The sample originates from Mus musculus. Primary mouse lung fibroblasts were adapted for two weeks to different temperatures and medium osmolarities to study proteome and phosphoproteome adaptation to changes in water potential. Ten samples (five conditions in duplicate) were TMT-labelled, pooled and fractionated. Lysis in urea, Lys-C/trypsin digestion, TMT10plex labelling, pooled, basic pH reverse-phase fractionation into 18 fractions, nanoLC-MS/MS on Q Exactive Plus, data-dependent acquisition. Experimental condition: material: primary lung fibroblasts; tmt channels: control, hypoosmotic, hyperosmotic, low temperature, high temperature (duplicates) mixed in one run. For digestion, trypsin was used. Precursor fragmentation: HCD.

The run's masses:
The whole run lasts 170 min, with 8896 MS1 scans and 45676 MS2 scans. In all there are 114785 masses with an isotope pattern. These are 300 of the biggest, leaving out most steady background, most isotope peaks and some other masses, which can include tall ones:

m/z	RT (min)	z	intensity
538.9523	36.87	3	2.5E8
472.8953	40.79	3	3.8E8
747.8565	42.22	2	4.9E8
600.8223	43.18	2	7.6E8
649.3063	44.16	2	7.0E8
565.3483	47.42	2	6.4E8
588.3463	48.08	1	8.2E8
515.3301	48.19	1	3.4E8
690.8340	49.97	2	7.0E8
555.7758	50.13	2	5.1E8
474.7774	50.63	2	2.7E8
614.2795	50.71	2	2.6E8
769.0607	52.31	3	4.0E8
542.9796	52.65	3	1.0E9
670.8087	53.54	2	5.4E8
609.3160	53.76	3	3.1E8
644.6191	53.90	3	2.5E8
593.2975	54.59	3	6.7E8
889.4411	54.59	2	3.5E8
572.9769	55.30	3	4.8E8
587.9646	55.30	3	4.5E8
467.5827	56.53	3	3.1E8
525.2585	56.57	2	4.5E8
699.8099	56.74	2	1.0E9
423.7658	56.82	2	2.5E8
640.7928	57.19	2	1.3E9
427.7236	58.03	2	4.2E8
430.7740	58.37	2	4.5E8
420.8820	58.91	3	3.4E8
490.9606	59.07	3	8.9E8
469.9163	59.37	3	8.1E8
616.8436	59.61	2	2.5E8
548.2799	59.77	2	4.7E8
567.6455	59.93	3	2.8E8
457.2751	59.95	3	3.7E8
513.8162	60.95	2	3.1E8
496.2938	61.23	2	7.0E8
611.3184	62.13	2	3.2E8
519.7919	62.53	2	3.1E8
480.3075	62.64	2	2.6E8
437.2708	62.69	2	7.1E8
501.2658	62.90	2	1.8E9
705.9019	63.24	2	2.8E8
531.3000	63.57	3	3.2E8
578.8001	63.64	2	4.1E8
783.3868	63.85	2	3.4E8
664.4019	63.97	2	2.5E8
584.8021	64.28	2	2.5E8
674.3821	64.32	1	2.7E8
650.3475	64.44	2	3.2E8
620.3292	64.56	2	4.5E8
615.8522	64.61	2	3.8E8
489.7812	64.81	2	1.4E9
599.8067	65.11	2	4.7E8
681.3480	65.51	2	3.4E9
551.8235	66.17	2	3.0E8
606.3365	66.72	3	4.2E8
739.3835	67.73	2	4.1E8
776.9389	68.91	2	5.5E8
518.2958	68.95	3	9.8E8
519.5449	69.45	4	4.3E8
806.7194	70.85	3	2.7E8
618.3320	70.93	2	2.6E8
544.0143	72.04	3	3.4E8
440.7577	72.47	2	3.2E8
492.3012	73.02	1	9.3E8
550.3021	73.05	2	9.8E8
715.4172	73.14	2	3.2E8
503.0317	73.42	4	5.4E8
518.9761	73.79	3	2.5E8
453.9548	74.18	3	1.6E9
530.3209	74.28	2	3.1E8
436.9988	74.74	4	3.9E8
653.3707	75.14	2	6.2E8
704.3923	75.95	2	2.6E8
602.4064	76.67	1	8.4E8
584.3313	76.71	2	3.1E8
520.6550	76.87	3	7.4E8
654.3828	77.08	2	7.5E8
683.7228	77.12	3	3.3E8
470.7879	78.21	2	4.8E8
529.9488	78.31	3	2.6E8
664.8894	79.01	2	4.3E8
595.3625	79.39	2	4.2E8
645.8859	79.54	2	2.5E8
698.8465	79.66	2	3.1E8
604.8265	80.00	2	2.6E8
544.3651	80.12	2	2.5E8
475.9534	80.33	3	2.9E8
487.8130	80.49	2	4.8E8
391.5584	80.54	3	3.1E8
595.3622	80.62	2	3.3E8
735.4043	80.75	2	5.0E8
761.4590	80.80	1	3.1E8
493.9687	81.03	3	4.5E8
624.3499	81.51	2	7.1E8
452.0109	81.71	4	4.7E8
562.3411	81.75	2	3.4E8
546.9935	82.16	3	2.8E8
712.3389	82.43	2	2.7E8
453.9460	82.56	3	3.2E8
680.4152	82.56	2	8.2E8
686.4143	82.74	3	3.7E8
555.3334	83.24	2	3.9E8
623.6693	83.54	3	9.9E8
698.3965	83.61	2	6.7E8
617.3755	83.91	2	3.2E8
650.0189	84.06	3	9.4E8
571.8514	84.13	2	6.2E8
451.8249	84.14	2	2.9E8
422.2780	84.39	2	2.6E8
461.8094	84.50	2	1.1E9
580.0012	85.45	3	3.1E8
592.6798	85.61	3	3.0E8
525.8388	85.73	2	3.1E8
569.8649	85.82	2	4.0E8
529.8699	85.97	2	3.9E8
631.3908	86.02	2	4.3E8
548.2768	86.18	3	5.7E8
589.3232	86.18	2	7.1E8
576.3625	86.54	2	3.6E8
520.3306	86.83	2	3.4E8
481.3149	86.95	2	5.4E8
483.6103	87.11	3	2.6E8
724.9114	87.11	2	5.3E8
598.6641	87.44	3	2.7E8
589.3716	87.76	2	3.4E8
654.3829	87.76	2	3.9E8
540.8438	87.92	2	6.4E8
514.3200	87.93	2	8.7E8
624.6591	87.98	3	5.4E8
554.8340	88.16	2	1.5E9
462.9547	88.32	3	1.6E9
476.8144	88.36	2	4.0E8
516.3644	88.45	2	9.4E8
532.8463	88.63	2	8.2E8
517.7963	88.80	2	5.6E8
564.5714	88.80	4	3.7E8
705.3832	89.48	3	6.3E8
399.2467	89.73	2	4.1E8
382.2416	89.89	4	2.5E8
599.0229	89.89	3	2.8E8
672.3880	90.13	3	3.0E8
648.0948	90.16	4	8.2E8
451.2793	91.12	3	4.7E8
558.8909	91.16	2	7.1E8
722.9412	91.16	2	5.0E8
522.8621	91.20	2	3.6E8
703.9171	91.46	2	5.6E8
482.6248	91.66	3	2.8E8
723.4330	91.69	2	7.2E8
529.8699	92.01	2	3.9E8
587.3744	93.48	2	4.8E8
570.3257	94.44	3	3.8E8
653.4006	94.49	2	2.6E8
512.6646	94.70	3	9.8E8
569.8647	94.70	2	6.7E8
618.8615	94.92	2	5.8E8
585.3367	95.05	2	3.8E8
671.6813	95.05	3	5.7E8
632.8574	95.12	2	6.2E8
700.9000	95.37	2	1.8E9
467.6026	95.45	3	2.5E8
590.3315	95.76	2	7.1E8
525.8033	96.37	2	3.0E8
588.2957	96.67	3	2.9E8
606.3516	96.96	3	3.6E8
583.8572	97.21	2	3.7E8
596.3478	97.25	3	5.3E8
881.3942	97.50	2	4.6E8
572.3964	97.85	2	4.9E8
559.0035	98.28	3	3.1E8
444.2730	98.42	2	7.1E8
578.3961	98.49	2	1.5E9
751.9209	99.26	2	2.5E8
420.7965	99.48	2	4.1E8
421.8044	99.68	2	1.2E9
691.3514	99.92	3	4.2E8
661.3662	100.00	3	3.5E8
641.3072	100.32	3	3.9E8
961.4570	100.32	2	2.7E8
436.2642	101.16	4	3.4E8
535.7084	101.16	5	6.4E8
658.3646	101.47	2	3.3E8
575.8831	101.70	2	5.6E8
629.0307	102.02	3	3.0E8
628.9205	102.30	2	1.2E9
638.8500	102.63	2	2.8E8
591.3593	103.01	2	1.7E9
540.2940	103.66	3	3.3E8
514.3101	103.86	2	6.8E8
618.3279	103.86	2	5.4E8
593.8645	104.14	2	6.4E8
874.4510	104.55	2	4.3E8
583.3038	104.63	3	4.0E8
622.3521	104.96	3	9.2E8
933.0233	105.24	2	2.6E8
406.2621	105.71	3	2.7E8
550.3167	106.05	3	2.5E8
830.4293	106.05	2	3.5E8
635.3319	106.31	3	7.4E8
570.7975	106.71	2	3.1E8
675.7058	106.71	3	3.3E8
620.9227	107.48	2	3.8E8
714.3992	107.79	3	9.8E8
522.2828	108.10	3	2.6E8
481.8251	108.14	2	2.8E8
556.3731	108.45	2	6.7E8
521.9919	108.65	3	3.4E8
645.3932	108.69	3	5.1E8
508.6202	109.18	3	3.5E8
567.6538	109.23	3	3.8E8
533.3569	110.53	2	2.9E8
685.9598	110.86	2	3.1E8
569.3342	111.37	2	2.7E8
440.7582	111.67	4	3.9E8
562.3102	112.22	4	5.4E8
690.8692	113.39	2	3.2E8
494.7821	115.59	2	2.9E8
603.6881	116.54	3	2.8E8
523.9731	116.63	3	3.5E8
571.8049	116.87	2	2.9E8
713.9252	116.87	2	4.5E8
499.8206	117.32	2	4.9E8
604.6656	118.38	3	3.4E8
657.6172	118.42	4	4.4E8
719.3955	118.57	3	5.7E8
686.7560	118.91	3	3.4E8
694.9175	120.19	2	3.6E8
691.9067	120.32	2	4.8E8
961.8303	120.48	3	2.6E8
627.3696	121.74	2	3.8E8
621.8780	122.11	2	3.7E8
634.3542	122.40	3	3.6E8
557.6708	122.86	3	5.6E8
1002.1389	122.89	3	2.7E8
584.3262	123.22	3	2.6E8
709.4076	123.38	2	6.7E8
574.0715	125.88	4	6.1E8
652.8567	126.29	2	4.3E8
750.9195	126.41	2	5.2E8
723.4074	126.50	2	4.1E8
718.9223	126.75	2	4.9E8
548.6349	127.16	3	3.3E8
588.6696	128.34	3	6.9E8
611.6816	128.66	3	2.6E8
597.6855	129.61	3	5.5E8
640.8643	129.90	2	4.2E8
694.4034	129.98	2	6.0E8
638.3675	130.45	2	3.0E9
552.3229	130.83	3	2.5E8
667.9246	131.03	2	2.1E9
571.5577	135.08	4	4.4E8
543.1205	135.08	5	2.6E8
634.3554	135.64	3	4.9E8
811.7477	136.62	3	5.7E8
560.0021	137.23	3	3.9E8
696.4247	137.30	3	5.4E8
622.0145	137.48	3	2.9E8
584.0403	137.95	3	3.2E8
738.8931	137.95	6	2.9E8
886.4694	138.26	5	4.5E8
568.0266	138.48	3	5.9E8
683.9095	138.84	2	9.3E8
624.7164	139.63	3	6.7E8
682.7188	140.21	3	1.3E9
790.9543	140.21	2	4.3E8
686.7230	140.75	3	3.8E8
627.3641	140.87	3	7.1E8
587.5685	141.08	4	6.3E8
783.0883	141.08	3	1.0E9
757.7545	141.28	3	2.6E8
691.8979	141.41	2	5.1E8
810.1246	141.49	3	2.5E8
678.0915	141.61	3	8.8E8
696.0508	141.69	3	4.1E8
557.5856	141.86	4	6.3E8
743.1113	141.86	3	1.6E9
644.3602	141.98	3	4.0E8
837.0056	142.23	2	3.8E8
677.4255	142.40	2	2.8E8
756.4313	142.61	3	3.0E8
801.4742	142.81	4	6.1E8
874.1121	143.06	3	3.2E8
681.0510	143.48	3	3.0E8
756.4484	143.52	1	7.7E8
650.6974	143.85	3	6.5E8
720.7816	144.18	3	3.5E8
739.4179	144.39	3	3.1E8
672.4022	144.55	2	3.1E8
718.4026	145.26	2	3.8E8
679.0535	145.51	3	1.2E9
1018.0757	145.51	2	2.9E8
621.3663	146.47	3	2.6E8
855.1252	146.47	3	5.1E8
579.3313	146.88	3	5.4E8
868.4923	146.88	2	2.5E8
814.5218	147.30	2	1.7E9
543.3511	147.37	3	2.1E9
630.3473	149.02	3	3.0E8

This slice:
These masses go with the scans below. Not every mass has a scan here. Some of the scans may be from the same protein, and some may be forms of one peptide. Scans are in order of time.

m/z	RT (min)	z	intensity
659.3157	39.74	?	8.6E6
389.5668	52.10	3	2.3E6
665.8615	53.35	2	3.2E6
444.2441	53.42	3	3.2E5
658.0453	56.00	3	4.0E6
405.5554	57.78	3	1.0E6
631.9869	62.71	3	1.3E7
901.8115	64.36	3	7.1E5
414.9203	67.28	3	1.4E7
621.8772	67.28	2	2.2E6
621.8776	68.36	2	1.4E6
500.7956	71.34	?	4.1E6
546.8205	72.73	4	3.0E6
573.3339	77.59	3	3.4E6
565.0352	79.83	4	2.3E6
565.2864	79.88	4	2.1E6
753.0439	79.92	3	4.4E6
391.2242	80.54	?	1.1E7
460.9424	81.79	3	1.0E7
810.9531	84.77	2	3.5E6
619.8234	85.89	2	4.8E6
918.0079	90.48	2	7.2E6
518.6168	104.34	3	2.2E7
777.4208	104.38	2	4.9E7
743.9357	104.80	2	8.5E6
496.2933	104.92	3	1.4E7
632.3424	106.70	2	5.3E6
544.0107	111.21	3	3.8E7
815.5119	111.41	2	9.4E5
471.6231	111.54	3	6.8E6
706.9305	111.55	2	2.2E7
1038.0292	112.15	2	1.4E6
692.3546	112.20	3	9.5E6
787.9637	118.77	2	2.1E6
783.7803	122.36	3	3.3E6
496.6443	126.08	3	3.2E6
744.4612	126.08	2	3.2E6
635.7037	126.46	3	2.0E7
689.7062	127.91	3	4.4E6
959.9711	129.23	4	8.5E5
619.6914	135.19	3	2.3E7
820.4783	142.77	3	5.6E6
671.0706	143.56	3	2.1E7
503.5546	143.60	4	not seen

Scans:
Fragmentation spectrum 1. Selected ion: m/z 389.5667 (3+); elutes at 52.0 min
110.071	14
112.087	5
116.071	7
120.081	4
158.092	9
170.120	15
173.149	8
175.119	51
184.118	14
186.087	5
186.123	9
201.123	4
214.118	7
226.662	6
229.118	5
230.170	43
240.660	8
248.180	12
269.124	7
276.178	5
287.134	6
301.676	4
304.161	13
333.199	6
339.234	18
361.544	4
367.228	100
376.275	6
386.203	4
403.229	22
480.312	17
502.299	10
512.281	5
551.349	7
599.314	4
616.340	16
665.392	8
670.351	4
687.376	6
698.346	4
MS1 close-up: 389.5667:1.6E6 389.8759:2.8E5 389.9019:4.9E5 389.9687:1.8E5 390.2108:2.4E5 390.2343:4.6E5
Matched peaks:
m/z 175.119: y1
m/z 304.161: y2
m/z 403.229: y3
m/z 502.299: y4
m/z 616.340: y5
m/z 687.376: y6
m/z 367.228: b1
m/z 184.118: b1++
m/z 480.312: b2
m/z 240.660: b2++
m/z 551.349: b3
m/z 276.178: b3++
m/z 665.392: b4
m/z 333.199: b4++
m/z 158.092: y1-NH3
m/z 287.134: y2-NH3
m/z 386.203: y3-NH3
m/z 599.314: y5-NH3
m/z 670.351: y6-NH3
m/z 339.234: a1
m/z 186.087: internal-AN
m/z 186.123: internal-NV-CO
m/z 201.123: internal-VE-CO
m/z 214.118: internal-NV
m/z 229.118: internal-VE
m/z 110.071: imm. H
m/z 112.087: imm. R-NH3
m/z 230.170: cleaved tag
Likeliest peptide: [TMT6plex]-HLANVVER, 0.99

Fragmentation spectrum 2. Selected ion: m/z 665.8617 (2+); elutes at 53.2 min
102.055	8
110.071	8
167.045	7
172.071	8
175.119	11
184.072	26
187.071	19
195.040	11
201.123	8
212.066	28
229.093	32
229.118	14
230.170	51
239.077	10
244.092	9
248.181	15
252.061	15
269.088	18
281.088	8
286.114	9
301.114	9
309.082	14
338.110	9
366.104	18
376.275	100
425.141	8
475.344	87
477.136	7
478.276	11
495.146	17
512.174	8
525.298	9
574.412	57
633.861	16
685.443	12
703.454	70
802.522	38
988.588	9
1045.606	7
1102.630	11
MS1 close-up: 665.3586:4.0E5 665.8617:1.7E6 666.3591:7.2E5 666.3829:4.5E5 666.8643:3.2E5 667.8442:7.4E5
Matched peaks:
m/z 376.275: y1
m/z 475.344: y2
m/z 574.412: y3
m/z 703.454: y4
m/z 802.522: y5
m/z 988.588: y7
m/z 1045.606: y8
m/z 1102.630: y9
m/z 229.093: b2
m/z 286.114: b3
m/z 685.443: y4-H2O
m/z 212.066: b2-NH3
m/z 269.088: b3-NH3
m/z 512.174: b6-NH3
m/z 172.071: internal-NG
m/z 187.071: internal-GE
m/z 201.123: internal-EV-CO
m/z 229.118: internal-EV
m/z 244.092: internal-GGE
m/z 301.114: internal-GGGE
m/z 102.055: imm. E
m/z 230.170: cleaved tag
Likeliest peptide: NNGGGEVEVVK[TMT6plex], 0.99

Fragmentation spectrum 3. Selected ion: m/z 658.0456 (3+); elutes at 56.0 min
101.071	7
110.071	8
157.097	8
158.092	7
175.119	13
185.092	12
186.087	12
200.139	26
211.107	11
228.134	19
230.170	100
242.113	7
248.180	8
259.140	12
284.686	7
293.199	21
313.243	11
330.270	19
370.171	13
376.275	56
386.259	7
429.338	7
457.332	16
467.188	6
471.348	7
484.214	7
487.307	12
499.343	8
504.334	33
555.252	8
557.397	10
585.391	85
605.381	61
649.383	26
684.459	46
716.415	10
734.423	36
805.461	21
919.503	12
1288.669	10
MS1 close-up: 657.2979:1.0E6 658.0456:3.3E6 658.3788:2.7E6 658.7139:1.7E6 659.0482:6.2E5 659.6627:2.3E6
Matched peaks:
m/z 376.275: y1
m/z 504.334: y2
m/z 605.381: y3
m/z 734.423: y4
m/z 805.461: y5
m/z 919.503: y6
m/z 1288.669: y10
m/z 228.134: b2
m/z 585.391: b3
m/z 293.199: b3++
m/z 684.459: b4
m/z 487.307: y2-NH3
m/z 716.415: y4-H2O
m/z 211.107: b2-NH3
m/z 284.686: b3-NH3++
m/z 200.139: a2
m/z 557.397: a3
m/z 157.097: internal-PS-CO
m/z 158.092: internal-GQ-CO
m/z 185.092: internal-PS
m/z 186.087: internal-GQ
m/z 242.113: internal-PSG
m/z 370.171: internal-PSGQ
m/z 429.338: internal-K[TMT6plex]V-CO
m/z 457.332: internal-K[TMT6plex]V
m/z 471.348: internal-LK[TMT6plex]
m/z 484.214: internal-PSGQN
m/z 555.252: internal-PSGQNA
m/z 101.071: imm. Q
m/z 230.170: cleaved tag
Likeliest peptide: NLK[TMT6plex]VPSGQNAETQK[TMT6plex], 0.99

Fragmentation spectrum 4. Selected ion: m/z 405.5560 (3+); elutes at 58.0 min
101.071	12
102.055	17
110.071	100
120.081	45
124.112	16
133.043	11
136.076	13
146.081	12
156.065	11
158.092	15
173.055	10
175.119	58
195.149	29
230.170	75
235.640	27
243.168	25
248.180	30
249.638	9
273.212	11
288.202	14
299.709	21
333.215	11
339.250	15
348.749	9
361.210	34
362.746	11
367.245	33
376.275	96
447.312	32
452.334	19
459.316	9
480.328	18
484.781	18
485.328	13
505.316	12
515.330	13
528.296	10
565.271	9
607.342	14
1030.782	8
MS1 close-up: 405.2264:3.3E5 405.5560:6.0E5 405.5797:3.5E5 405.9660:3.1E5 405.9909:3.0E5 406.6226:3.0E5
Matched peaks:
m/z 175.119: y1
m/z 288.202: y2
m/z 515.330: y4
m/z 361.210: b1
m/z 249.638: b2++
m/z 158.092: y1-NH3
m/z 333.215: a1
m/z 110.071: imm. H
m/z 230.170: cleaved tag
Likeliest peptide: [TMT6plex]-MHSDNLLR, 0.99

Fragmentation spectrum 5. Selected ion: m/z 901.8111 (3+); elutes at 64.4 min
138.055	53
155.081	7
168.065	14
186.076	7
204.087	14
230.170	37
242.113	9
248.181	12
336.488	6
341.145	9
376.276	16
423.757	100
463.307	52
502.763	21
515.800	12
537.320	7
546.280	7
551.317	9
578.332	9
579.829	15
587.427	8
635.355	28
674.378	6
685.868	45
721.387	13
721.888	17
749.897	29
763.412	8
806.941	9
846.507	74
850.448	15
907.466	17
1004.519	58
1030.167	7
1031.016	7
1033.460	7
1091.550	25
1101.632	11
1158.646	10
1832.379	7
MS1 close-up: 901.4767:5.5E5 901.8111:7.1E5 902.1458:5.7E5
Matched peaks:
m/z 376.276: y1
m/z 463.307: y2
m/z 578.332: y3
m/z 635.355: y4
m/z 763.412: y5
m/z 850.448: y6
m/z 907.466: y7
m/z 1004.519: y8
m/z 502.763: y8++
m/z 1091.550: y9
m/z 546.280: y9++
m/z 587.427: b1
m/z 846.507: b4
m/z 423.757: b4++
m/z 515.800: b6++
m/z 1101.632: b7
m/z 551.317: b7++
m/z 1158.646: b8
m/z 579.829: b8++
m/z 685.868: b10++
m/z 721.387: b11++
m/z 749.897: b12++
m/z 155.081: internal-GP
m/z 242.113: internal-SPG
m/z 341.145: internal-AGPD
m/z 230.170: cleaved tag
m/z 721.888: b11++ isotope
Likeliest peptide: [TMT6plex]-K[TMT6plex]SGDPSAGPDAGLSPGSQGDSK[TMT6plex] with an M+1 precursor, 0.99

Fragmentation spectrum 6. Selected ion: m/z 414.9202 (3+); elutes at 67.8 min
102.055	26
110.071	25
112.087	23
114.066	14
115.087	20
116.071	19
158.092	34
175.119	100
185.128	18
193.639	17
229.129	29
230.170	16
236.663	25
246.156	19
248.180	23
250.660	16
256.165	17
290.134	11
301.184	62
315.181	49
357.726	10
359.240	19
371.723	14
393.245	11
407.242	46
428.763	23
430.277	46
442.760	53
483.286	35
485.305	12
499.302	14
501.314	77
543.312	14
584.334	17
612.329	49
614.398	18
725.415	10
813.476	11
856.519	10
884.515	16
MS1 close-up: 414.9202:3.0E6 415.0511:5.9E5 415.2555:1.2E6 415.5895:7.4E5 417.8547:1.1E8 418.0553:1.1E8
Matched peaks:
m/z 175.119: y1
m/z 246.156: y2
m/z 359.240: y3
m/z 430.277: y4
m/z 501.314: y5
m/z 614.398: y6
m/z 193.639: b1++
m/z 250.660: b2++
m/z 315.181: b3++
m/z 371.723: b4++
m/z 813.476: b5
m/z 407.242: b5++
m/z 884.515: b6
m/z 442.760: b6++
m/z 499.302: b7++
m/z 158.092: y1-NH3
m/z 229.129: y2-NH3
m/z 483.286: b2-NH3
m/z 612.329: b3-NH3
m/z 725.415: b4-NH3
m/z 856.519: a6
m/z 185.128: internal-LA
m/z 256.165: internal-LAA
m/z 102.055: imm. E
m/z 112.087: imm. R-NH3
m/z 230.170: cleaved tag
Likeliest peptide: [TMT6plex]-RNELAALAR, 0.99

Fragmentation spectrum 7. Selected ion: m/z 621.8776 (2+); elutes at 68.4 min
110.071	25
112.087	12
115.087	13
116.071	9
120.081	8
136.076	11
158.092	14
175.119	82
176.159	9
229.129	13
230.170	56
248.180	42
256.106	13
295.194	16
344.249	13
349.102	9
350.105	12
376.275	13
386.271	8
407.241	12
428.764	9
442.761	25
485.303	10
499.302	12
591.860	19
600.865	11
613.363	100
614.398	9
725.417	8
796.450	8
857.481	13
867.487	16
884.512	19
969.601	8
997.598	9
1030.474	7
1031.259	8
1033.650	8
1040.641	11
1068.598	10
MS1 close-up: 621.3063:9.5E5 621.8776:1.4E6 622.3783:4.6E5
The same neutral mass as scan 6, in a different charge state. The peaks in common include that scan's b5++, b6, b6++, b7++, y1 and y6.
Matched peaks:
m/z 175.119: y1
m/z 614.398: y6
m/z 857.481: y8
m/z 386.271: b1
m/z 407.241: b5++
m/z 884.512: b6
m/z 442.761: b6++
m/z 997.598: b7
m/z 499.302: b7++
m/z 158.092: y1-NH3
m/z 229.129: y2-NH3
m/z 725.417: b4-NH3
m/z 796.450: b5-NH3
m/z 867.487: b6-NH3
m/z 969.601: a7
m/z 613.363: parent-NH3++
m/z 112.087: imm. R-NH3
m/z 230.170: cleaved tag
Likeliest peptide: [TMT6plex]-RNELAALAR, 0.99

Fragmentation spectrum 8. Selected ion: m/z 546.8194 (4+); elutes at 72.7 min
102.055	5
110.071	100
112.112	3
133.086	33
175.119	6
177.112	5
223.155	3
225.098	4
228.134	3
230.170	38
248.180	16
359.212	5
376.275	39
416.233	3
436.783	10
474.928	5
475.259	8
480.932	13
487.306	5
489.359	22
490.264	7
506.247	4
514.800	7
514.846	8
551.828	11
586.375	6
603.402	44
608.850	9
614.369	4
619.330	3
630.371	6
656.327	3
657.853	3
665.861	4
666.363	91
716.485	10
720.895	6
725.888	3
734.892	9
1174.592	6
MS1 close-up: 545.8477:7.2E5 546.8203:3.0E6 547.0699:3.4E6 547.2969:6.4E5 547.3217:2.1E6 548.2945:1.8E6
Matched peaks:
m/z 376.275: y1
m/z 489.359: y2
m/z 603.402: y3
m/z 716.485: y4
m/z 359.212: b1
m/z 416.233: b2
m/z 436.783: b4++
m/z 487.306: b5++
m/z 551.828: b6++
m/z 608.850: b7++
m/z 666.363: b8++
m/z 734.892: b9++
m/z 490.264: b9+++
m/z 586.375: y3-NH3
m/z 657.853: b8-NH3++
m/z 725.888: b9-H2O++
m/z 228.134: internal-IN
m/z 102.055: imm. E
m/z 110.071: imm. H
m/z 230.170: cleaved tag
Likeliest peptide: [TMT6plex]-EGVK[TMT6plex]TENDHINLK[TMT6plex], 0.99

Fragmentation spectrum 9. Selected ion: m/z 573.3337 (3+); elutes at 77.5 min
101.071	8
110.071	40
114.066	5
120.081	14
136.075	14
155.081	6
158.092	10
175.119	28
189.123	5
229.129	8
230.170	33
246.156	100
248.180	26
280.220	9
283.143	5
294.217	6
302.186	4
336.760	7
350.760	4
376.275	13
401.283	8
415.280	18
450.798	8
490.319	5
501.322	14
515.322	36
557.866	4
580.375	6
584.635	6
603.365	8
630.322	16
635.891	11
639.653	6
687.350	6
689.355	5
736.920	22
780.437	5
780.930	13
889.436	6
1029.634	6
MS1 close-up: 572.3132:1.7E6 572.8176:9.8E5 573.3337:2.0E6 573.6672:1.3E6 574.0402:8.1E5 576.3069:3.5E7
Matched peaks:
m/z 175.119: y1
m/z 246.156: y2
m/z 689.355: y6
m/z 889.436: y8
m/z 294.217: b1++
m/z 350.760: b2++
m/z 415.280: b3++
m/z 450.798: b4++
m/z 1029.634: b5
m/z 515.322: b5++
m/z 635.891: b7++
m/z 736.920: b9++
m/z 158.092: y1-NH3
m/z 229.129: y2-NH3
m/z 101.071: imm. Q
m/z 230.170: cleaved tag
Likeliest peptide: [TMT6plex]-K[TMT6plex]LEAELQSDAR, 0.99

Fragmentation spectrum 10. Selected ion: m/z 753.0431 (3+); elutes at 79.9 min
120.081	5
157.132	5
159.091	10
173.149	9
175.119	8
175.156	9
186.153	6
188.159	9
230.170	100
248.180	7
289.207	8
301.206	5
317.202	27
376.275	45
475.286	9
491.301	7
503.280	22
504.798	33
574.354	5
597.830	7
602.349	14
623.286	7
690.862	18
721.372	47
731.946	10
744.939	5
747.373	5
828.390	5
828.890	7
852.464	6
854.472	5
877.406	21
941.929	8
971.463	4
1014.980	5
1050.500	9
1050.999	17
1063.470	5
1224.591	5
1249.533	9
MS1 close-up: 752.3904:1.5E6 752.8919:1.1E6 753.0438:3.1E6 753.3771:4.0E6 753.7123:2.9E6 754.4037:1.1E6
Matched peaks:
m/z 376.275: y1
m/z 491.301: y2
m/z 504.798: y4++
m/z 597.830: y6++
m/z 690.862: y8++
m/z 828.390: y10++
m/z 317.202: b1
m/z 503.280: b2
m/z 602.349: b3
m/z 877.406: b5
m/z 1063.470: b7
m/z 1249.533: b9
m/z 289.207: a1
m/z 475.286: a2
m/z 574.354: a3
m/z 747.373: parent-NH3+++
m/z 159.091: imm. W
m/z 230.170: cleaved tag
m/z 828.890: y10++ isotope
Likeliest peptide: [TMT6plex]-SWVC[Carbamidomethyl]DGEADC[Carbamidomethyl]K[TMT6plex]DK[TMT6plex], 0.99

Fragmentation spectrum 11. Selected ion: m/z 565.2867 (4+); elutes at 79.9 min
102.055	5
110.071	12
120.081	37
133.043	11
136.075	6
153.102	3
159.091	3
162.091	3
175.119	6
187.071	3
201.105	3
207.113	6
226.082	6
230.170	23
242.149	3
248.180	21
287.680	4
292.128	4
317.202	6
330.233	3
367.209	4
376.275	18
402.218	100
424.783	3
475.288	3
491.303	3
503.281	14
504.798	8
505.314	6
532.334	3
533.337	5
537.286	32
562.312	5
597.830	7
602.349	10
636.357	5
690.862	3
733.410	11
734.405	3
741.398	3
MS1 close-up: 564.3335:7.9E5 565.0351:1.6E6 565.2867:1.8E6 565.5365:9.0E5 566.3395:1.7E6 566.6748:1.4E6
Matched peaks:
m/z 376.275: y1
m/z 491.303: y2
m/z 424.783: y3++
m/z 504.798: y4++
m/z 562.312: y5++
m/z 597.830: y6++
m/z 690.862: y8++
m/z 317.202: b1
m/z 503.281: b2
m/z 602.349: b3
m/z 475.288: a2
m/z 102.055: imm. E
m/z 133.043: imm. C(cam)
m/z 159.091: imm. W
m/z 230.170: cleaved tag
Likeliest peptide: [TMT6plex]-SWVC[Carbamidomethyl]DGEADC[Carbamidomethyl]K[TMT6plex]DK[TMT6plex] with an M+1 precursor, 0.99

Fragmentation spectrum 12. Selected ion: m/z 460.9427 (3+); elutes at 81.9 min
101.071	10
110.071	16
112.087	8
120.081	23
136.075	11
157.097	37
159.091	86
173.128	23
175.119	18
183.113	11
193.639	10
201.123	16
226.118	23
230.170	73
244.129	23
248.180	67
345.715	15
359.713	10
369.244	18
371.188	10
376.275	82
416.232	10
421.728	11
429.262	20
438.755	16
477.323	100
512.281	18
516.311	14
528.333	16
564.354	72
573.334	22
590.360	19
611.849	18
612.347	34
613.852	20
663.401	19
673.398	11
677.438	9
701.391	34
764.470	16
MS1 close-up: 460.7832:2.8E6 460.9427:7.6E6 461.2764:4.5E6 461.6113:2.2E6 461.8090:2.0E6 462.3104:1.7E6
Matched peaks:
m/z 376.275: y1
m/z 477.323: y2
m/z 663.401: y3
m/z 193.639: b1++
m/z 590.360: b3
m/z 359.713: b4++
m/z 416.232: y5-NH3++
m/z 516.311: b2-NH3
m/z 573.334: b3-NH3
m/z 701.391: b4-NH3
m/z 101.071: imm. Q
m/z 112.087: imm. R-NH3
m/z 120.081: imm. F
m/z 159.091: imm. W
m/z 230.170: cleaved tag
Likeliest peptide: [TMT6plex]-RFGQWTK[TMT6plex], 0.99

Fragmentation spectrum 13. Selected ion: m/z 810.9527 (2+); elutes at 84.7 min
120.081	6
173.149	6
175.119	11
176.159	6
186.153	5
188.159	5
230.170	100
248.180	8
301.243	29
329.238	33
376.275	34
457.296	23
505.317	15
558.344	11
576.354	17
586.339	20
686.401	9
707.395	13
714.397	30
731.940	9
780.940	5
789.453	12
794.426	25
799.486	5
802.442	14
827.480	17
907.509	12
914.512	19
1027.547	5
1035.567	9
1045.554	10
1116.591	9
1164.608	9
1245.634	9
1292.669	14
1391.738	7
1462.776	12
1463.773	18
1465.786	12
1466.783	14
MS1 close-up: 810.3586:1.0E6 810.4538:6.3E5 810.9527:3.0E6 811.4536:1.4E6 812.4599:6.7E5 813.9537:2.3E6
Matched peaks:
m/z 376.275: y1
m/z 505.317: y2
m/z 576.354: y3
m/z 707.395: y4
m/z 794.426: y5
m/z 907.509: y6
m/z 1035.567: y7
m/z 1164.608: y8
m/z 1292.669: y9
m/z 329.238: b1
m/z 457.296: b2
m/z 586.339: b3
m/z 714.397: b4
m/z 827.480: b5
m/z 914.512: b6
m/z 1045.554: b7
m/z 1116.591: b8
m/z 1245.634: b9
m/z 1027.547: b7-H2O
m/z 301.243: a1
m/z 558.344: a3
m/z 686.401: a4
m/z 799.486: a5
m/z 802.442: parent-NH3++
m/z 230.170: cleaved tag
Likeliest peptide: [TMT6plex]-VQEQLSMAEK[TMT6plex], 0.99

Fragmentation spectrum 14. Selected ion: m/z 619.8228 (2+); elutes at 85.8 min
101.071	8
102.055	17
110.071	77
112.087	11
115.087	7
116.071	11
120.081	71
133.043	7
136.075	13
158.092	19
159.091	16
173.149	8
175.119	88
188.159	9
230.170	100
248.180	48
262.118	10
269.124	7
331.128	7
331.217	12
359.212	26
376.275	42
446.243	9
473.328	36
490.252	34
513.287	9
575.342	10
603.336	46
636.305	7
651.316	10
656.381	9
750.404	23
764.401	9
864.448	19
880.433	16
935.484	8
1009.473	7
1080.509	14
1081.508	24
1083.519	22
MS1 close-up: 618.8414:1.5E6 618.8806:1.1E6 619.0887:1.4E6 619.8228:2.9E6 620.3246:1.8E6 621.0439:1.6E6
Matched peaks:
m/z 175.119: y1
m/z 636.305: y5
m/z 880.433: y7
m/z 359.212: b1
m/z 490.252: b2
m/z 603.336: b3
m/z 750.404: b4
m/z 864.448: b5
m/z 935.484: b6
m/z 158.092: y1-NH3
m/z 331.217: a1
m/z 575.342: a3
m/z 262.118: internal-FN
m/z 102.055: imm. E
m/z 112.087: imm. R-NH3
m/z 120.081: imm. F
m/z 230.170: cleaved tag
Likeliest peptide: [TMT6plex]-EMIFNAER, 0.99

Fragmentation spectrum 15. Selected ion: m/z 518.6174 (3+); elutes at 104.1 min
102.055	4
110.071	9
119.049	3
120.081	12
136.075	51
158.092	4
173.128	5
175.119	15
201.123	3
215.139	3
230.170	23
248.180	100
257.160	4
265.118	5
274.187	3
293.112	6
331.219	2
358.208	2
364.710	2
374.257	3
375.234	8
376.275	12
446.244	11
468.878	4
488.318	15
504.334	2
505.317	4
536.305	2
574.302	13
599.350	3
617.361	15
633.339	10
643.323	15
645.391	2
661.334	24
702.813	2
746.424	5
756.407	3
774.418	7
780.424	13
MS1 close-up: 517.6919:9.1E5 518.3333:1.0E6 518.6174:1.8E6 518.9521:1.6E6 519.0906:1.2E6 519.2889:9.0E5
Matched peaks:
m/z 175.119: y1
m/z 274.187: y2
m/z 375.234: y3
m/z 488.318: y4
m/z 617.361: y5
m/z 780.424: y6
m/z 331.219: b1
m/z 446.244: b2
m/z 574.302: b4
m/z 661.334: b5
m/z 774.418: b6
m/z 158.092: y1-NH3
m/z 257.160: y2-NH3
m/z 358.208: y3-NH3
m/z 599.350: y5-H2O
m/z 643.323: b5-H2O
m/z 756.407: b6-H2O
m/z 633.339: a5
m/z 746.424: a6
m/z 173.128: internal-SL-CO
m/z 201.123: internal-SL
m/z 215.139: internal-LT
m/z 265.118: internal-YE-CO
m/z 293.112: internal-YE
m/z 102.055: imm. E
m/z 136.075: imm. Y
m/z 230.170: cleaved tag
Likeliest peptide: [TMT6plex]-TDAGSLYELTVR, 0.99

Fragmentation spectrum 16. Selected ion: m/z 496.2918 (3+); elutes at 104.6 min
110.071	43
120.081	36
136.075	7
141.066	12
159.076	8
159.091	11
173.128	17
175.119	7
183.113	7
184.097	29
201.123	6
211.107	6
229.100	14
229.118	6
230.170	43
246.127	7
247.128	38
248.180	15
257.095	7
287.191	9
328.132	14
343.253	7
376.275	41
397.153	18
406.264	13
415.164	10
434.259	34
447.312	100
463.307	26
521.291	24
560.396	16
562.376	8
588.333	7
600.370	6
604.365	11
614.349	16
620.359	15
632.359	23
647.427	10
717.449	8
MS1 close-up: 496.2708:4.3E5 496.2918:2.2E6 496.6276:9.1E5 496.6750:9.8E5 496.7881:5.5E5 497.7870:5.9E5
Matched peaks:
m/z 376.275: y1
m/z 463.307: y2
m/z 562.376: y3
m/z 434.259: y6++
m/z 521.291: b2
m/z 620.359: b3
m/z 120.081: imm. F
m/z 136.075: imm. Y
m/z 230.170: cleaved tag
Likeliest peptide: [TMT6plex]-YQVFSAVSK[TMT6plex], 0.99

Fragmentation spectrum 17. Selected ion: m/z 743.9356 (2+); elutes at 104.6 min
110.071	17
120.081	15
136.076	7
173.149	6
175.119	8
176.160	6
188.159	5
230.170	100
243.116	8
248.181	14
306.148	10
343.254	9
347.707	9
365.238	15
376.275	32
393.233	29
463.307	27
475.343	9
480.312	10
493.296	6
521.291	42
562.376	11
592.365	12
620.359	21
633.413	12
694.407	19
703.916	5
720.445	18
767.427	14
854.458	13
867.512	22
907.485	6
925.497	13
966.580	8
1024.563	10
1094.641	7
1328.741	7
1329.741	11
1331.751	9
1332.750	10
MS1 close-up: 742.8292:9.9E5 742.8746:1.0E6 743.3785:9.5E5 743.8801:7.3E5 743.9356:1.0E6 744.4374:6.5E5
The same neutral mass as scan 16, in a different charge state and at about the same time. Recurring here: that scan's b2, b3, y1, y2 and y3.
Matched peaks:
m/z 376.275: y1
m/z 463.307: y2
m/z 562.376: y3
m/z 633.413: y4
m/z 720.445: y5
m/z 867.512: y6
m/z 966.580: y7
m/z 1094.641: y8
m/z 393.233: b1
m/z 521.291: b2
m/z 620.359: b3
m/z 767.427: b4
m/z 854.458: b5
m/z 925.497: b6
m/z 1024.563: b7
m/z 907.485: b6-H2O
m/z 365.238: a1
m/z 493.296: a2
m/z 592.365: a3
m/z 120.081: imm. F
m/z 136.076: imm. Y
m/z 230.170: cleaved tag
Likeliest peptide: [TMT6plex]-YQVFSAVSK[TMT6plex], 0.99

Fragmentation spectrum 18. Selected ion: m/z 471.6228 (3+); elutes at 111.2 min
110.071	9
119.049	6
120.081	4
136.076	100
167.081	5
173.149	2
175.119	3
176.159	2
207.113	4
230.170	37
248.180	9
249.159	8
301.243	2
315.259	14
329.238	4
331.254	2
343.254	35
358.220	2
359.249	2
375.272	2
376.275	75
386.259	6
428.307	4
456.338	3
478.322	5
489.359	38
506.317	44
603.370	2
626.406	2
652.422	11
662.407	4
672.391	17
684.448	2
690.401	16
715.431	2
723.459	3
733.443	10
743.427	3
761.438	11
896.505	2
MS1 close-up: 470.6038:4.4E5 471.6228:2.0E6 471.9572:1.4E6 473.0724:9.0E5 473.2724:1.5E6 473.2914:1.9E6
Matched peaks:
m/z 376.275: y1
m/z 489.359: y2
m/z 652.422: y3
m/z 723.459: y4
m/z 343.254: b1
m/z 506.317: b2
m/z 603.370: b3
m/z 690.401: b4
m/z 761.438: b5
m/z 359.249: y1-NH3
m/z 672.391: b4-H2O
m/z 743.427: b5-H2O
m/z 315.259: a1
m/z 478.322: a2
m/z 662.407: a4
m/z 733.443: a5
m/z 136.076: imm. Y
m/z 230.170: cleaved tag
Likeliest peptide: [TMT6plex]-IYPSAYIK[TMT6plex], 0.99

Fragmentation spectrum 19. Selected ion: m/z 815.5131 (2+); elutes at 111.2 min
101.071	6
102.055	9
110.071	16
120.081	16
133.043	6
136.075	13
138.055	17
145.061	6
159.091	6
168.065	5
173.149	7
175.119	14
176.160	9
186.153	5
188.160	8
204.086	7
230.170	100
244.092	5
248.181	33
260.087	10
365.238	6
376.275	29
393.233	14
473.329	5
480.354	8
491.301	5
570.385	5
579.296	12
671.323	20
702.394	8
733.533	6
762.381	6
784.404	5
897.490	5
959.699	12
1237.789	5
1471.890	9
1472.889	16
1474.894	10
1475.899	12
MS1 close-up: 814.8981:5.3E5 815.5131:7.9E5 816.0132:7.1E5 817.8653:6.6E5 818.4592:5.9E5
Matched peaks:
m/z 376.275: y1
m/z 733.533: y2
m/z 959.699: y4
m/z 480.354: y4++
m/z 1237.789: y6
m/z 393.233: b1
m/z 671.323: b3
m/z 784.404: b4
m/z 897.490: b5
m/z 365.238: a1
m/z 136.075: imm. Y
m/z 230.170: cleaved tag
Likeliest peptide: [TMT6plex]-YYDILK[TMT6plex]K[TMT6plex], 0.85; alternatively [TMT6plex]-YYDIIK[TMT6plex]K[TMT6plex], 0.10
These differ only by I and L, which have the same mass.

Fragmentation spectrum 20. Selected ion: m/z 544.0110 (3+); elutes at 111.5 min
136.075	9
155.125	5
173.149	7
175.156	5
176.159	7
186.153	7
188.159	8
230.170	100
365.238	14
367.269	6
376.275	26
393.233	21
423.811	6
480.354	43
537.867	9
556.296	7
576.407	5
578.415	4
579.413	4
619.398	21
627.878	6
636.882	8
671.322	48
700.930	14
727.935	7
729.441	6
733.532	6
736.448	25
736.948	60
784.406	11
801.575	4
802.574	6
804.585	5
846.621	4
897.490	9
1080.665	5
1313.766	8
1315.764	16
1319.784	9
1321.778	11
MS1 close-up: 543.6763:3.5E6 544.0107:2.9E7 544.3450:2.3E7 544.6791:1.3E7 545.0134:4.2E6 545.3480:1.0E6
Same neutral mass as scan 19, at another charge and at about the same time. Shared peaks include that scan's b1, b3, b4, b5, y1, y2 and y4++.
Matched peaks:
m/z 376.275: y1
m/z 733.532: y2
m/z 367.269: y2++
m/z 846.621: y3
m/z 423.811: y3++
m/z 480.354: y4++
m/z 537.867: y5++
m/z 619.398: y6++
m/z 393.233: b1
m/z 556.296: b2
m/z 671.322: b3
m/z 784.406: b4
m/z 897.490: b5
m/z 627.878: b6++
m/z 365.238: a1
m/z 136.075: imm. Y
m/z 230.170: cleaved tag
Likeliest peptide: [TMT6plex]-YYDILK[TMT6plex]K[TMT6plex], 0.85; alternatively [TMT6plex]-YYDIIK[TMT6plex]K[TMT6plex], 0.10
These differ only by I and L, which have the same mass.

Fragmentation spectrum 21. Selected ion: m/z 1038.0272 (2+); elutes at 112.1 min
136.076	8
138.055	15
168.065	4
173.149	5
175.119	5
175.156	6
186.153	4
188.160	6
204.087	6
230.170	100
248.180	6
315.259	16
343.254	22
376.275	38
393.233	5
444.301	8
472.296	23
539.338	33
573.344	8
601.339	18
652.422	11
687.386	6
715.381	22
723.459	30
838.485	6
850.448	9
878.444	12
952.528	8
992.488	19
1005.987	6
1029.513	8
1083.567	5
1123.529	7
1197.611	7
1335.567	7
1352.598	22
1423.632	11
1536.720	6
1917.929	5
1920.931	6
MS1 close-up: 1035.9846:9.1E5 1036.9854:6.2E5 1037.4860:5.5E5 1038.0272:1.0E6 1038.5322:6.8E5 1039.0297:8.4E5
Matched peaks:
m/z 376.275: y1
m/z 539.338: y2
m/z 652.422: y3
m/z 723.459: y4
m/z 838.485: y5
m/z 952.528: y6
m/z 1083.567: y7
m/z 1197.611: y8
m/z 343.254: b1
m/z 472.296: b2
m/z 601.339: b3
m/z 715.381: b4
m/z 878.444: b5
m/z 992.488: b6
m/z 1123.529: b7
m/z 1352.598: b9
m/z 1423.632: b10
m/z 1536.720: b11
m/z 1335.567: b9-NH3
m/z 315.259: a1
m/z 444.301: a2
m/z 573.344: a3
m/z 687.386: a4
m/z 850.448: a5
m/z 1029.513: parent-NH3++
m/z 136.076: imm. Y
m/z 230.170: cleaved tag
Likeliest peptide: [TMT6plex]-LEENYNMNDALYK[TMT6plex], 0.99

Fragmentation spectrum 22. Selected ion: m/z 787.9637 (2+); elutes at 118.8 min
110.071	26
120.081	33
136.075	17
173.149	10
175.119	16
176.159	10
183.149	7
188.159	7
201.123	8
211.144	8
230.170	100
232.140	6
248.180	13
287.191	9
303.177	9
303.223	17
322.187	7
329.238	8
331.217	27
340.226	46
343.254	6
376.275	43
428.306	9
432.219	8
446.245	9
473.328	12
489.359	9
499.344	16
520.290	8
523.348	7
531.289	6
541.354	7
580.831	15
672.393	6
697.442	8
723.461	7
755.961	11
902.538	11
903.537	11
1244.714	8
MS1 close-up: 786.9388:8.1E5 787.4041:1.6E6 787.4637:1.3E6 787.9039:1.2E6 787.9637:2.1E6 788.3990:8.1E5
Matched peaks:
m/z 376.275: y1
m/z 489.359: y2
m/z 902.538: y6
m/z 331.217: b1
m/z 541.354: b3
m/z 672.393: b4
m/z 523.348: b3-H2O
m/z 303.223: a1
m/z 230.170: cleaved tag
m/z 903.537: y6 isotope
Likeliest peptide: [TMT6plex]-TPIMPMANIK[TMT6plex] with an M+1 precursor, 0.99

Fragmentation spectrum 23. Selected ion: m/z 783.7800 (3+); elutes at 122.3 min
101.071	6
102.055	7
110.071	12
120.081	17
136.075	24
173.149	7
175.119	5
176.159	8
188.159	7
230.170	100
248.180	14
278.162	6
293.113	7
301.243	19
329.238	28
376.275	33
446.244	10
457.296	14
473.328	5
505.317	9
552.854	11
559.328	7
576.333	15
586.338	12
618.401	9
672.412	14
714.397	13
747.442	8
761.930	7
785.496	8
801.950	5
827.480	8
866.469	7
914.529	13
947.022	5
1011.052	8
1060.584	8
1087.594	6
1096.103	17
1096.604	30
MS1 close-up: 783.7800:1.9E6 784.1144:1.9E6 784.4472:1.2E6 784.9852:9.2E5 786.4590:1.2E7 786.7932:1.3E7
Compared with scan 13, the neutral mass is about 728.43 Da heavier. Shared peaks include scan 13's b1, b2, b3, b4, b5, y1 and y2.
Matched peaks:
m/z 376.275: y1
m/z 505.317: y2
m/z 618.401: y3
m/z 747.442: y4
m/z 552.854: y5++
m/z 761.930: y9++
m/z 947.022: y12++
m/z 1011.052: y13++
m/z 329.238: b1
m/z 457.296: b2
m/z 586.338: b3
m/z 714.397: b4
m/z 827.480: b5
m/z 801.950: b10++
m/z 866.469: b11++
m/z 301.243: a1
m/z 101.071: imm. Q
m/z 102.055: imm. E
m/z 230.170: cleaved tag
Likeliest peptide: [TMT6plex]-VQEQLSMAEK[TMT6plex]ELEK[TMT6plex], 0.99

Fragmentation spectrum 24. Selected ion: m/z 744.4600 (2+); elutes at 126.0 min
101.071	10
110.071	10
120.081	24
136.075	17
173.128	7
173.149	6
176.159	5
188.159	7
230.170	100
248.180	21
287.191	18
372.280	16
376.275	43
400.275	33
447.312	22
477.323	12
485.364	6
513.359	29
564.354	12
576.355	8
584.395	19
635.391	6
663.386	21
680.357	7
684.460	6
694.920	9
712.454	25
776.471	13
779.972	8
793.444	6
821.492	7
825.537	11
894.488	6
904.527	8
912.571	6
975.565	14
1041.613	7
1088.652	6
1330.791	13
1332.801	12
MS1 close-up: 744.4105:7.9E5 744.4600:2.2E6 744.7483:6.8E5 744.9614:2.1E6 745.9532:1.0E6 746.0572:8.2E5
Matched peaks:
m/z 376.275: y1
m/z 447.312: y2
m/z 576.355: y3
m/z 663.386: y4
m/z 776.471: y5
m/z 904.527: y6
m/z 975.565: y7
m/z 1088.652: y8
m/z 287.191: b1
m/z 400.275: b2
m/z 513.359: b3
m/z 584.395: b4
m/z 712.454: b5
m/z 825.537: b6
m/z 912.571: b7
m/z 1041.613: b8
m/z 372.280: a2
m/z 485.364: a3
m/z 684.460: a5
m/z 101.071: imm. Q
m/z 230.170: cleaved tag
Likeliest peptide: [TMT6plex]-GLLAQLSEAK[TMT6plex], 0.99

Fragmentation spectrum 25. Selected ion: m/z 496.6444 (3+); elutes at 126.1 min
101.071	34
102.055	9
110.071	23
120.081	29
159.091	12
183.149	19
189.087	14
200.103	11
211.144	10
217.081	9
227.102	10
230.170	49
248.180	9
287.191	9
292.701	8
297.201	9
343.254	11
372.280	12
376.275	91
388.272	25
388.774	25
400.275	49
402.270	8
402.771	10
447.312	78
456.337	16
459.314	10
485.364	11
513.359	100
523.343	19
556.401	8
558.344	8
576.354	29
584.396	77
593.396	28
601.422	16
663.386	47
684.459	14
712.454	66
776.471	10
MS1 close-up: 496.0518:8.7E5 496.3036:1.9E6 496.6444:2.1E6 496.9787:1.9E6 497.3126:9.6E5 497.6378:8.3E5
The same neutral mass as scan 24, in a different charge state and at about the same time. Recurring here: that scan's b3, b4, b5, y1, y2, y3, y4 and y5.
Matched peaks:
m/z 376.275: y1
m/z 447.312: y2
m/z 576.354: y3
m/z 663.386: y4
m/z 776.471: y5
m/z 287.191: b1
m/z 400.275: b2
m/z 513.359: b3
m/z 584.396: b4
m/z 712.454: b5
m/z 558.344: y3-H2O
m/z 372.280: a2
m/z 485.364: a3
m/z 556.401: a4
m/z 684.459: a5
m/z 189.087: internal-SE-CO
m/z 200.103: internal-AQ
m/z 217.081: internal-SE
m/z 101.071: imm. Q
m/z 102.055: imm. E
m/z 230.170: cleaved tag
Likeliest peptide: [TMT6plex]-GLLAQLSEAK[TMT6plex], 0.99

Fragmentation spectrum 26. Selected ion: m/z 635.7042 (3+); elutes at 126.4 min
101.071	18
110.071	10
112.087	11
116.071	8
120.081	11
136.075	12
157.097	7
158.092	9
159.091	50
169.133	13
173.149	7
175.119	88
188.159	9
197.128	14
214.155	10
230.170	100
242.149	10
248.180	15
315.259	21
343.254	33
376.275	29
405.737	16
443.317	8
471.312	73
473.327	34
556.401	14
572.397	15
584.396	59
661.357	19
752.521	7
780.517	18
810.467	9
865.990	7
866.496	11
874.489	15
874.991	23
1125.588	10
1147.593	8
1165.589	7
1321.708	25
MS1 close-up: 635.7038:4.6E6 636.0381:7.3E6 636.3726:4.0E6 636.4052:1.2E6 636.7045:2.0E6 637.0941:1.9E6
Matched peaks:
m/z 175.119: y1
m/z 810.467: y4
m/z 405.737: y4++
m/z 1125.588: y6
m/z 1321.708: y8
m/z 661.357: y8++
m/z 343.254: b1
m/z 471.312: b2
m/z 584.396: b3
m/z 780.517: b5
m/z 865.990: b10++
m/z 158.092: y1-NH3
m/z 315.259: a1
m/z 443.317: a2
m/z 556.401: a3
m/z 752.521: a5
m/z 169.133: internal-PV-CO
m/z 197.128: internal-PV
m/z 214.155: internal-QL-CO
m/z 242.149: internal-QL
m/z 101.071: imm. Q
m/z 112.087: imm. R-NH3
m/z 136.075: imm. Y
m/z 159.091: imm. W
m/z 230.170: cleaved tag
m/z 866.496: b10++ isotope
Likeliest peptide: [TMT6plex]-LQLPVWEYK[TMT6plex]DR, 0.99

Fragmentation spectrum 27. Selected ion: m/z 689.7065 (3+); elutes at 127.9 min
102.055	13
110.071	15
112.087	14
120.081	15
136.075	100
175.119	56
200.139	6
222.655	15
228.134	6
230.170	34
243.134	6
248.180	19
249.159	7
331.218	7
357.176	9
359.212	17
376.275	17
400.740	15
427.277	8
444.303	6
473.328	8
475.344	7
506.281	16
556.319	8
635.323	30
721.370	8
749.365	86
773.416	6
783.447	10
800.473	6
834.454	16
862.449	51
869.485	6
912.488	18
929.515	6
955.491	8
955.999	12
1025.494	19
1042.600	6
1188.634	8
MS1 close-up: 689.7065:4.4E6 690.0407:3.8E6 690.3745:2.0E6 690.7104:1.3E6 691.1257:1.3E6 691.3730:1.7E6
Matched peaks:
m/z 175.119: y1
m/z 331.218: y2
m/z 444.303: y3
m/z 222.655: y3++
m/z 800.473: y6
m/z 400.740: y6++
m/z 929.515: y7
m/z 1042.600: y8
m/z 359.212: b1
m/z 506.281: b2
m/z 635.323: b3
m/z 749.365: b4
m/z 862.449: b5
m/z 427.277: y3-NH3
m/z 556.319: y4-NH3
m/z 783.447: y6-NH3
m/z 912.488: y7-NH3
m/z 1188.634: y9-NH3
m/z 721.370: a4
m/z 834.454: a5
m/z 200.139: internal-NL-CO
m/z 228.134: internal-NL
m/z 243.134: internal-IE
m/z 357.176: internal-ENL
m/z 102.055: imm. E
m/z 112.087: imm. R-NH3
m/z 120.081: imm. F
m/z 136.075: imm. Y
m/z 230.170: cleaved tag
Likeliest peptide: [TMT6plex]-EFENLYIENLELRR, 0.99

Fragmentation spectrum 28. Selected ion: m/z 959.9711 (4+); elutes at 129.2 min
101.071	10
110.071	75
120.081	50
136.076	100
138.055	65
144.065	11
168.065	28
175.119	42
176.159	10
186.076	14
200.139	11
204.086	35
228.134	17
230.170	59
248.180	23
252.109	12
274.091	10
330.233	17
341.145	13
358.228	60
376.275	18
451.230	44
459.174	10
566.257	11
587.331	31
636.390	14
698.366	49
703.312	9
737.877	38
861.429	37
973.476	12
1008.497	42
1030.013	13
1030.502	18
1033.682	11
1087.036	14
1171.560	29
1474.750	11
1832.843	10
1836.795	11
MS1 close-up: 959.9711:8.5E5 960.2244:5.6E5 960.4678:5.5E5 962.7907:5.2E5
Matched peaks:
m/z 175.119: y1
m/z 451.230: y3
m/z 566.257: y4
m/z 703.312: y5
m/z 587.331: y7++
m/z 1474.750: y10
m/z 737.877: y10++
m/z 973.476: y14++
m/z 1030.013: y15++
m/z 1087.036: y16++
m/z 358.228: b1
m/z 698.366: b4
m/z 861.429: b5
m/z 1008.497: b6
m/z 1171.560: b7
m/z 330.233: a1
m/z 200.139: internal-LN-CO
m/z 228.134: internal-LN
m/z 252.109: internal-HN
m/z 341.145: internal-PQD
m/z 101.071: imm. Q
m/z 110.071: imm. H
m/z 120.081: imm. F
m/z 136.076: imm. Y
m/z 230.170: cleaved tag
Likeliest peptide: [TMT6plex]-QPQDYFYLNQHNLNIEDGEDLK[TMT6plex]HDFER with an M+1 precursor, 0.80; alternatively [TMT6plex]-QPQDYFYLN[Deamidated]QHNLNIEDGEDLK[TMT6plex]HDFER, 0.15
Deamidation and a 13C precursor both add about 1 Da.

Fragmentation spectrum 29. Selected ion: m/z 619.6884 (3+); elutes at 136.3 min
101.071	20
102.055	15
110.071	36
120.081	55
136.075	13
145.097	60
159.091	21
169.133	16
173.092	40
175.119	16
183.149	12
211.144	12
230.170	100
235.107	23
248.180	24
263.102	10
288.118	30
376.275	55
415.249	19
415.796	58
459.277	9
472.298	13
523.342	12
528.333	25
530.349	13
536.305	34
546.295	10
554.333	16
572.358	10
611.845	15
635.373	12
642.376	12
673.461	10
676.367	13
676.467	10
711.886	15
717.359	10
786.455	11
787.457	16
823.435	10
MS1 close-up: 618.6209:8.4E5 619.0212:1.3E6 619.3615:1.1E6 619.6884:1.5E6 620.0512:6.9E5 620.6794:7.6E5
Matched peaks: no ion series assigned
Likeliest peptide: no confident match

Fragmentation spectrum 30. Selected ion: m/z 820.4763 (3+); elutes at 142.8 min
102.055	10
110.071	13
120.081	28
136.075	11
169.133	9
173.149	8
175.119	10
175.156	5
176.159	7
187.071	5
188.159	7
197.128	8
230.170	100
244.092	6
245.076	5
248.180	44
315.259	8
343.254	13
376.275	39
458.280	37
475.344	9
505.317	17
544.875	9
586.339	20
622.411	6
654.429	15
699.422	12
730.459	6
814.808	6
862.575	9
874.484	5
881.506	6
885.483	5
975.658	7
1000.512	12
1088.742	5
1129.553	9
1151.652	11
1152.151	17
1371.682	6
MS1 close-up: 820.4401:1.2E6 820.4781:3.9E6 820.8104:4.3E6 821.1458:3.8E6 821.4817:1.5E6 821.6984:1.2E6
Matched peaks:
m/z 376.275: y1
m/z 505.317: y2
m/z 862.575: y3
m/z 975.658: y4
m/z 1088.742: y5
m/z 544.875: y5++
m/z 730.459: y8++
m/z 343.254: b1
m/z 458.280: b2
m/z 586.339: b3
m/z 699.422: b4
m/z 885.483: b6
m/z 1000.512: b7
m/z 1129.553: b8
m/z 1371.682: b10
m/z 315.259: a1
m/z 814.808: parent-NH3+++
m/z 102.055: imm. E
m/z 230.170: cleaved tag
Likeliest peptide: [TMT6plex]-LDQIGEDELELLK[TMT6plex]EK[TMT6plex], 0.99

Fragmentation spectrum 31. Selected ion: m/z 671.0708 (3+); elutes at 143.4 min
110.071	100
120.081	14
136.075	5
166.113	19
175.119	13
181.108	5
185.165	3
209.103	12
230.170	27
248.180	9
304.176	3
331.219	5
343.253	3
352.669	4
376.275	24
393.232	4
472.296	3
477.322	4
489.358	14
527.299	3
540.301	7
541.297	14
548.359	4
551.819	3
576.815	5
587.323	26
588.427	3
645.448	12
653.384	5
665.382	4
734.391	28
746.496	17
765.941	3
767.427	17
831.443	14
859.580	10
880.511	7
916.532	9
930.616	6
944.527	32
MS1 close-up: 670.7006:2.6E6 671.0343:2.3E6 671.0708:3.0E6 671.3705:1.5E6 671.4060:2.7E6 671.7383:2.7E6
Matched peaks:
m/z 376.275: y1
m/z 489.358: y2
m/z 588.427: y3
m/z 645.448: y4
m/z 746.496: y5
m/z 859.580: y6
m/z 930.616: y7
m/z 343.253: b1
m/z 472.296: b2
m/z 587.323: b3
m/z 734.391: b4
m/z 831.443: b5
m/z 944.527: b6
m/z 541.297: b7++
m/z 576.815: b8++
m/z 916.532: a6
m/z 181.108: internal-HA-CO
m/z 209.103: internal-HA
m/z 110.071: imm. H
m/z 120.081: imm. F
m/z 230.170: cleaved tag
Likeliest peptide: [TMT6plex]-LEDFPIHAITGVLK[TMT6plex], 0.99

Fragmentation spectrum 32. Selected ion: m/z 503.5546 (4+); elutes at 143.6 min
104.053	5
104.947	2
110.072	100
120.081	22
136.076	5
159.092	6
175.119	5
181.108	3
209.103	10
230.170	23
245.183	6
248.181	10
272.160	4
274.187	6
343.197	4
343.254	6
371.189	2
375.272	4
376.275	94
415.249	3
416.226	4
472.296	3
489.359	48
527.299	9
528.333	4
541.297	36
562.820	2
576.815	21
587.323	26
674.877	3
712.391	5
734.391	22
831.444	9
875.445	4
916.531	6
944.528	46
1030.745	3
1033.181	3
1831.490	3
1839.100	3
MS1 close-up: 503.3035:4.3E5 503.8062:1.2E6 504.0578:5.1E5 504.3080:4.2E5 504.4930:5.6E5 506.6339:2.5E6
The same neutral mass as scan 31, at another charge and at about the same time. Shared peaks include that scan's b3, b4, b5, b6, b7++, b8++, y1 and y2.
Matched peaks:
m/z 376.275: y1
m/z 489.359: y2
m/z 245.183: y2++
m/z 343.254: b1
m/z 472.296: b2
m/z 587.323: b3
m/z 734.391: b4
m/z 831.444: b5
m/z 944.528: b6
m/z 541.297: b7++
m/z 576.815: b8++
m/z 712.391: b11++
m/z 674.877: b10-H2O++
m/z 916.531: a6
m/z 181.108: internal-HA-CO
m/z 209.103: internal-HA
m/z 272.160: internal-ITG
m/z 343.197: internal-AITG
m/z 110.072: imm. H
m/z 120.081: imm. F
m/z 230.170: cleaved tag
Likeliest peptide: [TMT6plex]-LEDFPIHAITGVLK[TMT6plex], 0.99

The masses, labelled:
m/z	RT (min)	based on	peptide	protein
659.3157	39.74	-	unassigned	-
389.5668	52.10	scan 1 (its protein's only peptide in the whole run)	[TMT6plex]-HLANVVER	Trim34a (or a close relative) (rests on one peptide)
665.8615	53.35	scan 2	NNGGGEVEVVK[TMT6plex]	Nmi
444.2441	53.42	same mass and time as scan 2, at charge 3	NNGGGEVEVVK[TMT6plex]	Nmi
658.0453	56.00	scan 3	NLK[TMT6plex]VPSGQNAETQK[TMT6plex]	Naa50
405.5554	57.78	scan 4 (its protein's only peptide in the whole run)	[TMT6plex]-MHSDNLLR	Pknox2 (rests on one peptide)
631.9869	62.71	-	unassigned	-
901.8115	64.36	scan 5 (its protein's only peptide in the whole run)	[TMT6plex]-K[TMT6plex]SGDPSAGPDAGLSPGSQGDSK[TMT6plex] with an M+1 precursor	Myo9b (rests on one peptide)
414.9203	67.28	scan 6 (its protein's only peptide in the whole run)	[TMT6plex]-RNELAALAR	Podn (rests on one peptide)
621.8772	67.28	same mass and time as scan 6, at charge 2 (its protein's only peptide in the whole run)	[TMT6plex]-RNELAALAR	Podn (rests on one peptide)
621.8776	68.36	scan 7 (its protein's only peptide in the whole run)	[TMT6plex]-RNELAALAR	Podn (rests on one peptide)
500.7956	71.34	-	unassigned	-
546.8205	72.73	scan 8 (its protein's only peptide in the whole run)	[TMT6plex]-EGVK[TMT6plex]TENDHINLK[TMT6plex]	Sumo3 (rests on one peptide)
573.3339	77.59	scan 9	[TMT6plex]-K[TMT6plex]LEAELQSDAR	Nmi
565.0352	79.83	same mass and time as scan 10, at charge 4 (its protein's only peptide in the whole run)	[TMT6plex]-SWVC[Carbamidomethyl]DGEADC[Carbamidomethyl]K[TMT6plex]DK[TMT6plex]	Ldlr (rests on one peptide)
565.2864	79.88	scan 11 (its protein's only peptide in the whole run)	[TMT6plex]-SWVC[Carbamidomethyl]DGEADC[Carbamidomethyl]K[TMT6plex]DK[TMT6plex] with an M+1 precursor	Ldlr (rests on one peptide)
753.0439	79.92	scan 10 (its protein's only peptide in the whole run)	[TMT6plex]-SWVC[Carbamidomethyl]DGEADC[Carbamidomethyl]K[TMT6plex]DK[TMT6plex]	Ldlr (rests on one peptide)
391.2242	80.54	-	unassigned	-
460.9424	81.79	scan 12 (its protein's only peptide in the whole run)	[TMT6plex]-RFGQWTK[TMT6plex]	Afap1 (rests on one peptide)
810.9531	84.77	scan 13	[TMT6plex]-VQEQLSMAEK[TMT6plex]	Lztfl1
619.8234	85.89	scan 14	[TMT6plex]-EMIFNAER	Aplp2
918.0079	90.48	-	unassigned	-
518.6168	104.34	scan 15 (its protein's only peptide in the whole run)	[TMT6plex]-TDAGSLYELTVR	Fbxo2 (rests on one peptide)
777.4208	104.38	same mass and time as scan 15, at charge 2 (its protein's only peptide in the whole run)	[TMT6plex]-TDAGSLYELTVR	Fbxo2 (rests on one peptide)
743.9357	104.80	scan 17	[TMT6plex]-YQVFSAVSK[TMT6plex]	Nmi
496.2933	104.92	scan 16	[TMT6plex]-YQVFSAVSK[TMT6plex]	Nmi
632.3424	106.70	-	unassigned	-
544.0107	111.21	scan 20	[TMT6plex]-YYDILK[TMT6plex]K[TMT6plex]	Dhx15 (or a close relative)
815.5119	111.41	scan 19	[TMT6plex]-YYDILK[TMT6plex]K[TMT6plex]	Dhx15 (or a close relative)
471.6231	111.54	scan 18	[TMT6plex]-IYPSAYIK[TMT6plex]	Smad4
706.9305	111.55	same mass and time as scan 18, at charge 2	[TMT6plex]-IYPSAYIK[TMT6plex]	Smad4
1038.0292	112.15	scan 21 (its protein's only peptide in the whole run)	[TMT6plex]-LEENYNMNDALYK[TMT6plex]	Serpinb6 (rests on one peptide)
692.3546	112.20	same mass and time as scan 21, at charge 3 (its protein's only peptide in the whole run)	[TMT6plex]-LEENYNMNDALYK[TMT6plex]	Serpinb6 (rests on one peptide)
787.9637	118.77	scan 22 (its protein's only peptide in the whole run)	[TMT6plex]-TPIMPMANIK[TMT6plex] with an M+1 precursor	Myo9b (rests on one peptide)
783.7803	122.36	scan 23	[TMT6plex]-VQEQLSMAEK[TMT6plex]ELEK[TMT6plex]	Lztfl1
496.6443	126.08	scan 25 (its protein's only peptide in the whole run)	[TMT6plex]-GLLAQLSEAK[TMT6plex]	Evi5 (rests on one peptide)
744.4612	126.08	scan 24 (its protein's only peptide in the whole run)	[TMT6plex]-GLLAQLSEAK[TMT6plex]	Evi5 (rests on one peptide)
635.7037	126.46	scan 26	[TMT6plex]-LQLPVWEYK[TMT6plex]DR	Dhx15
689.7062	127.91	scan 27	[TMT6plex]-EFENLYIENLELRR	Wdr37
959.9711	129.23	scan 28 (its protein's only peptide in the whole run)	[TMT6plex]-QPQDYFYLNQHNLNIEDGEDLK[TMT6plex]HDFER with an M+1 precursor (uncertain)	Myo9b (rests on one peptide)
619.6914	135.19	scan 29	unassigned	-
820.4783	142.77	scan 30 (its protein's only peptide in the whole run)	[TMT6plex]-LDQIGEDELELLK[TMT6plex]EK[TMT6plex]	Txndc9 (rests on one peptide)
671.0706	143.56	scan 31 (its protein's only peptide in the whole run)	[TMT6plex]-LEDFPIHAITGVLK[TMT6plex]	Myo9b (rests on one peptide)
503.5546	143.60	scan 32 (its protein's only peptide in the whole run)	[TMT6plex]-LEDFPIHAITGVLK[TMT6plex]	Myo9b (rests on one peptide)

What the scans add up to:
- Scans 2, 9, 16 and 17: 3 peptides of N-myc-interactor (Nmi, O35309). These scans cover residues 47-57, 247-255 and 285-295 of its 314 residues.
- Scans 5, 22, 28, 31 and 32: 4 peptides of Unconventional myosin-IXb (Myo9b, Q9QY06). These scans cover residues 357-383, 1358-1379, 1717-1730 and 2019-2028 of its 2114 residues.
- Scans 13 and 23: 2 peptides of Leucine zipper transcription factor-like protein 1 (Lztfl1, Q9JHQ5). These scans cover residues 250-263 of its 299 residues.
- Scans 19, 20 and 26: 2 peptides of ATP-dependent RNA helicase DHX15 (Dhx15, O35286). These scans cover residues 127-133 and 135-145 of its 795 residues. 1 of the peptides could also come from a close relative.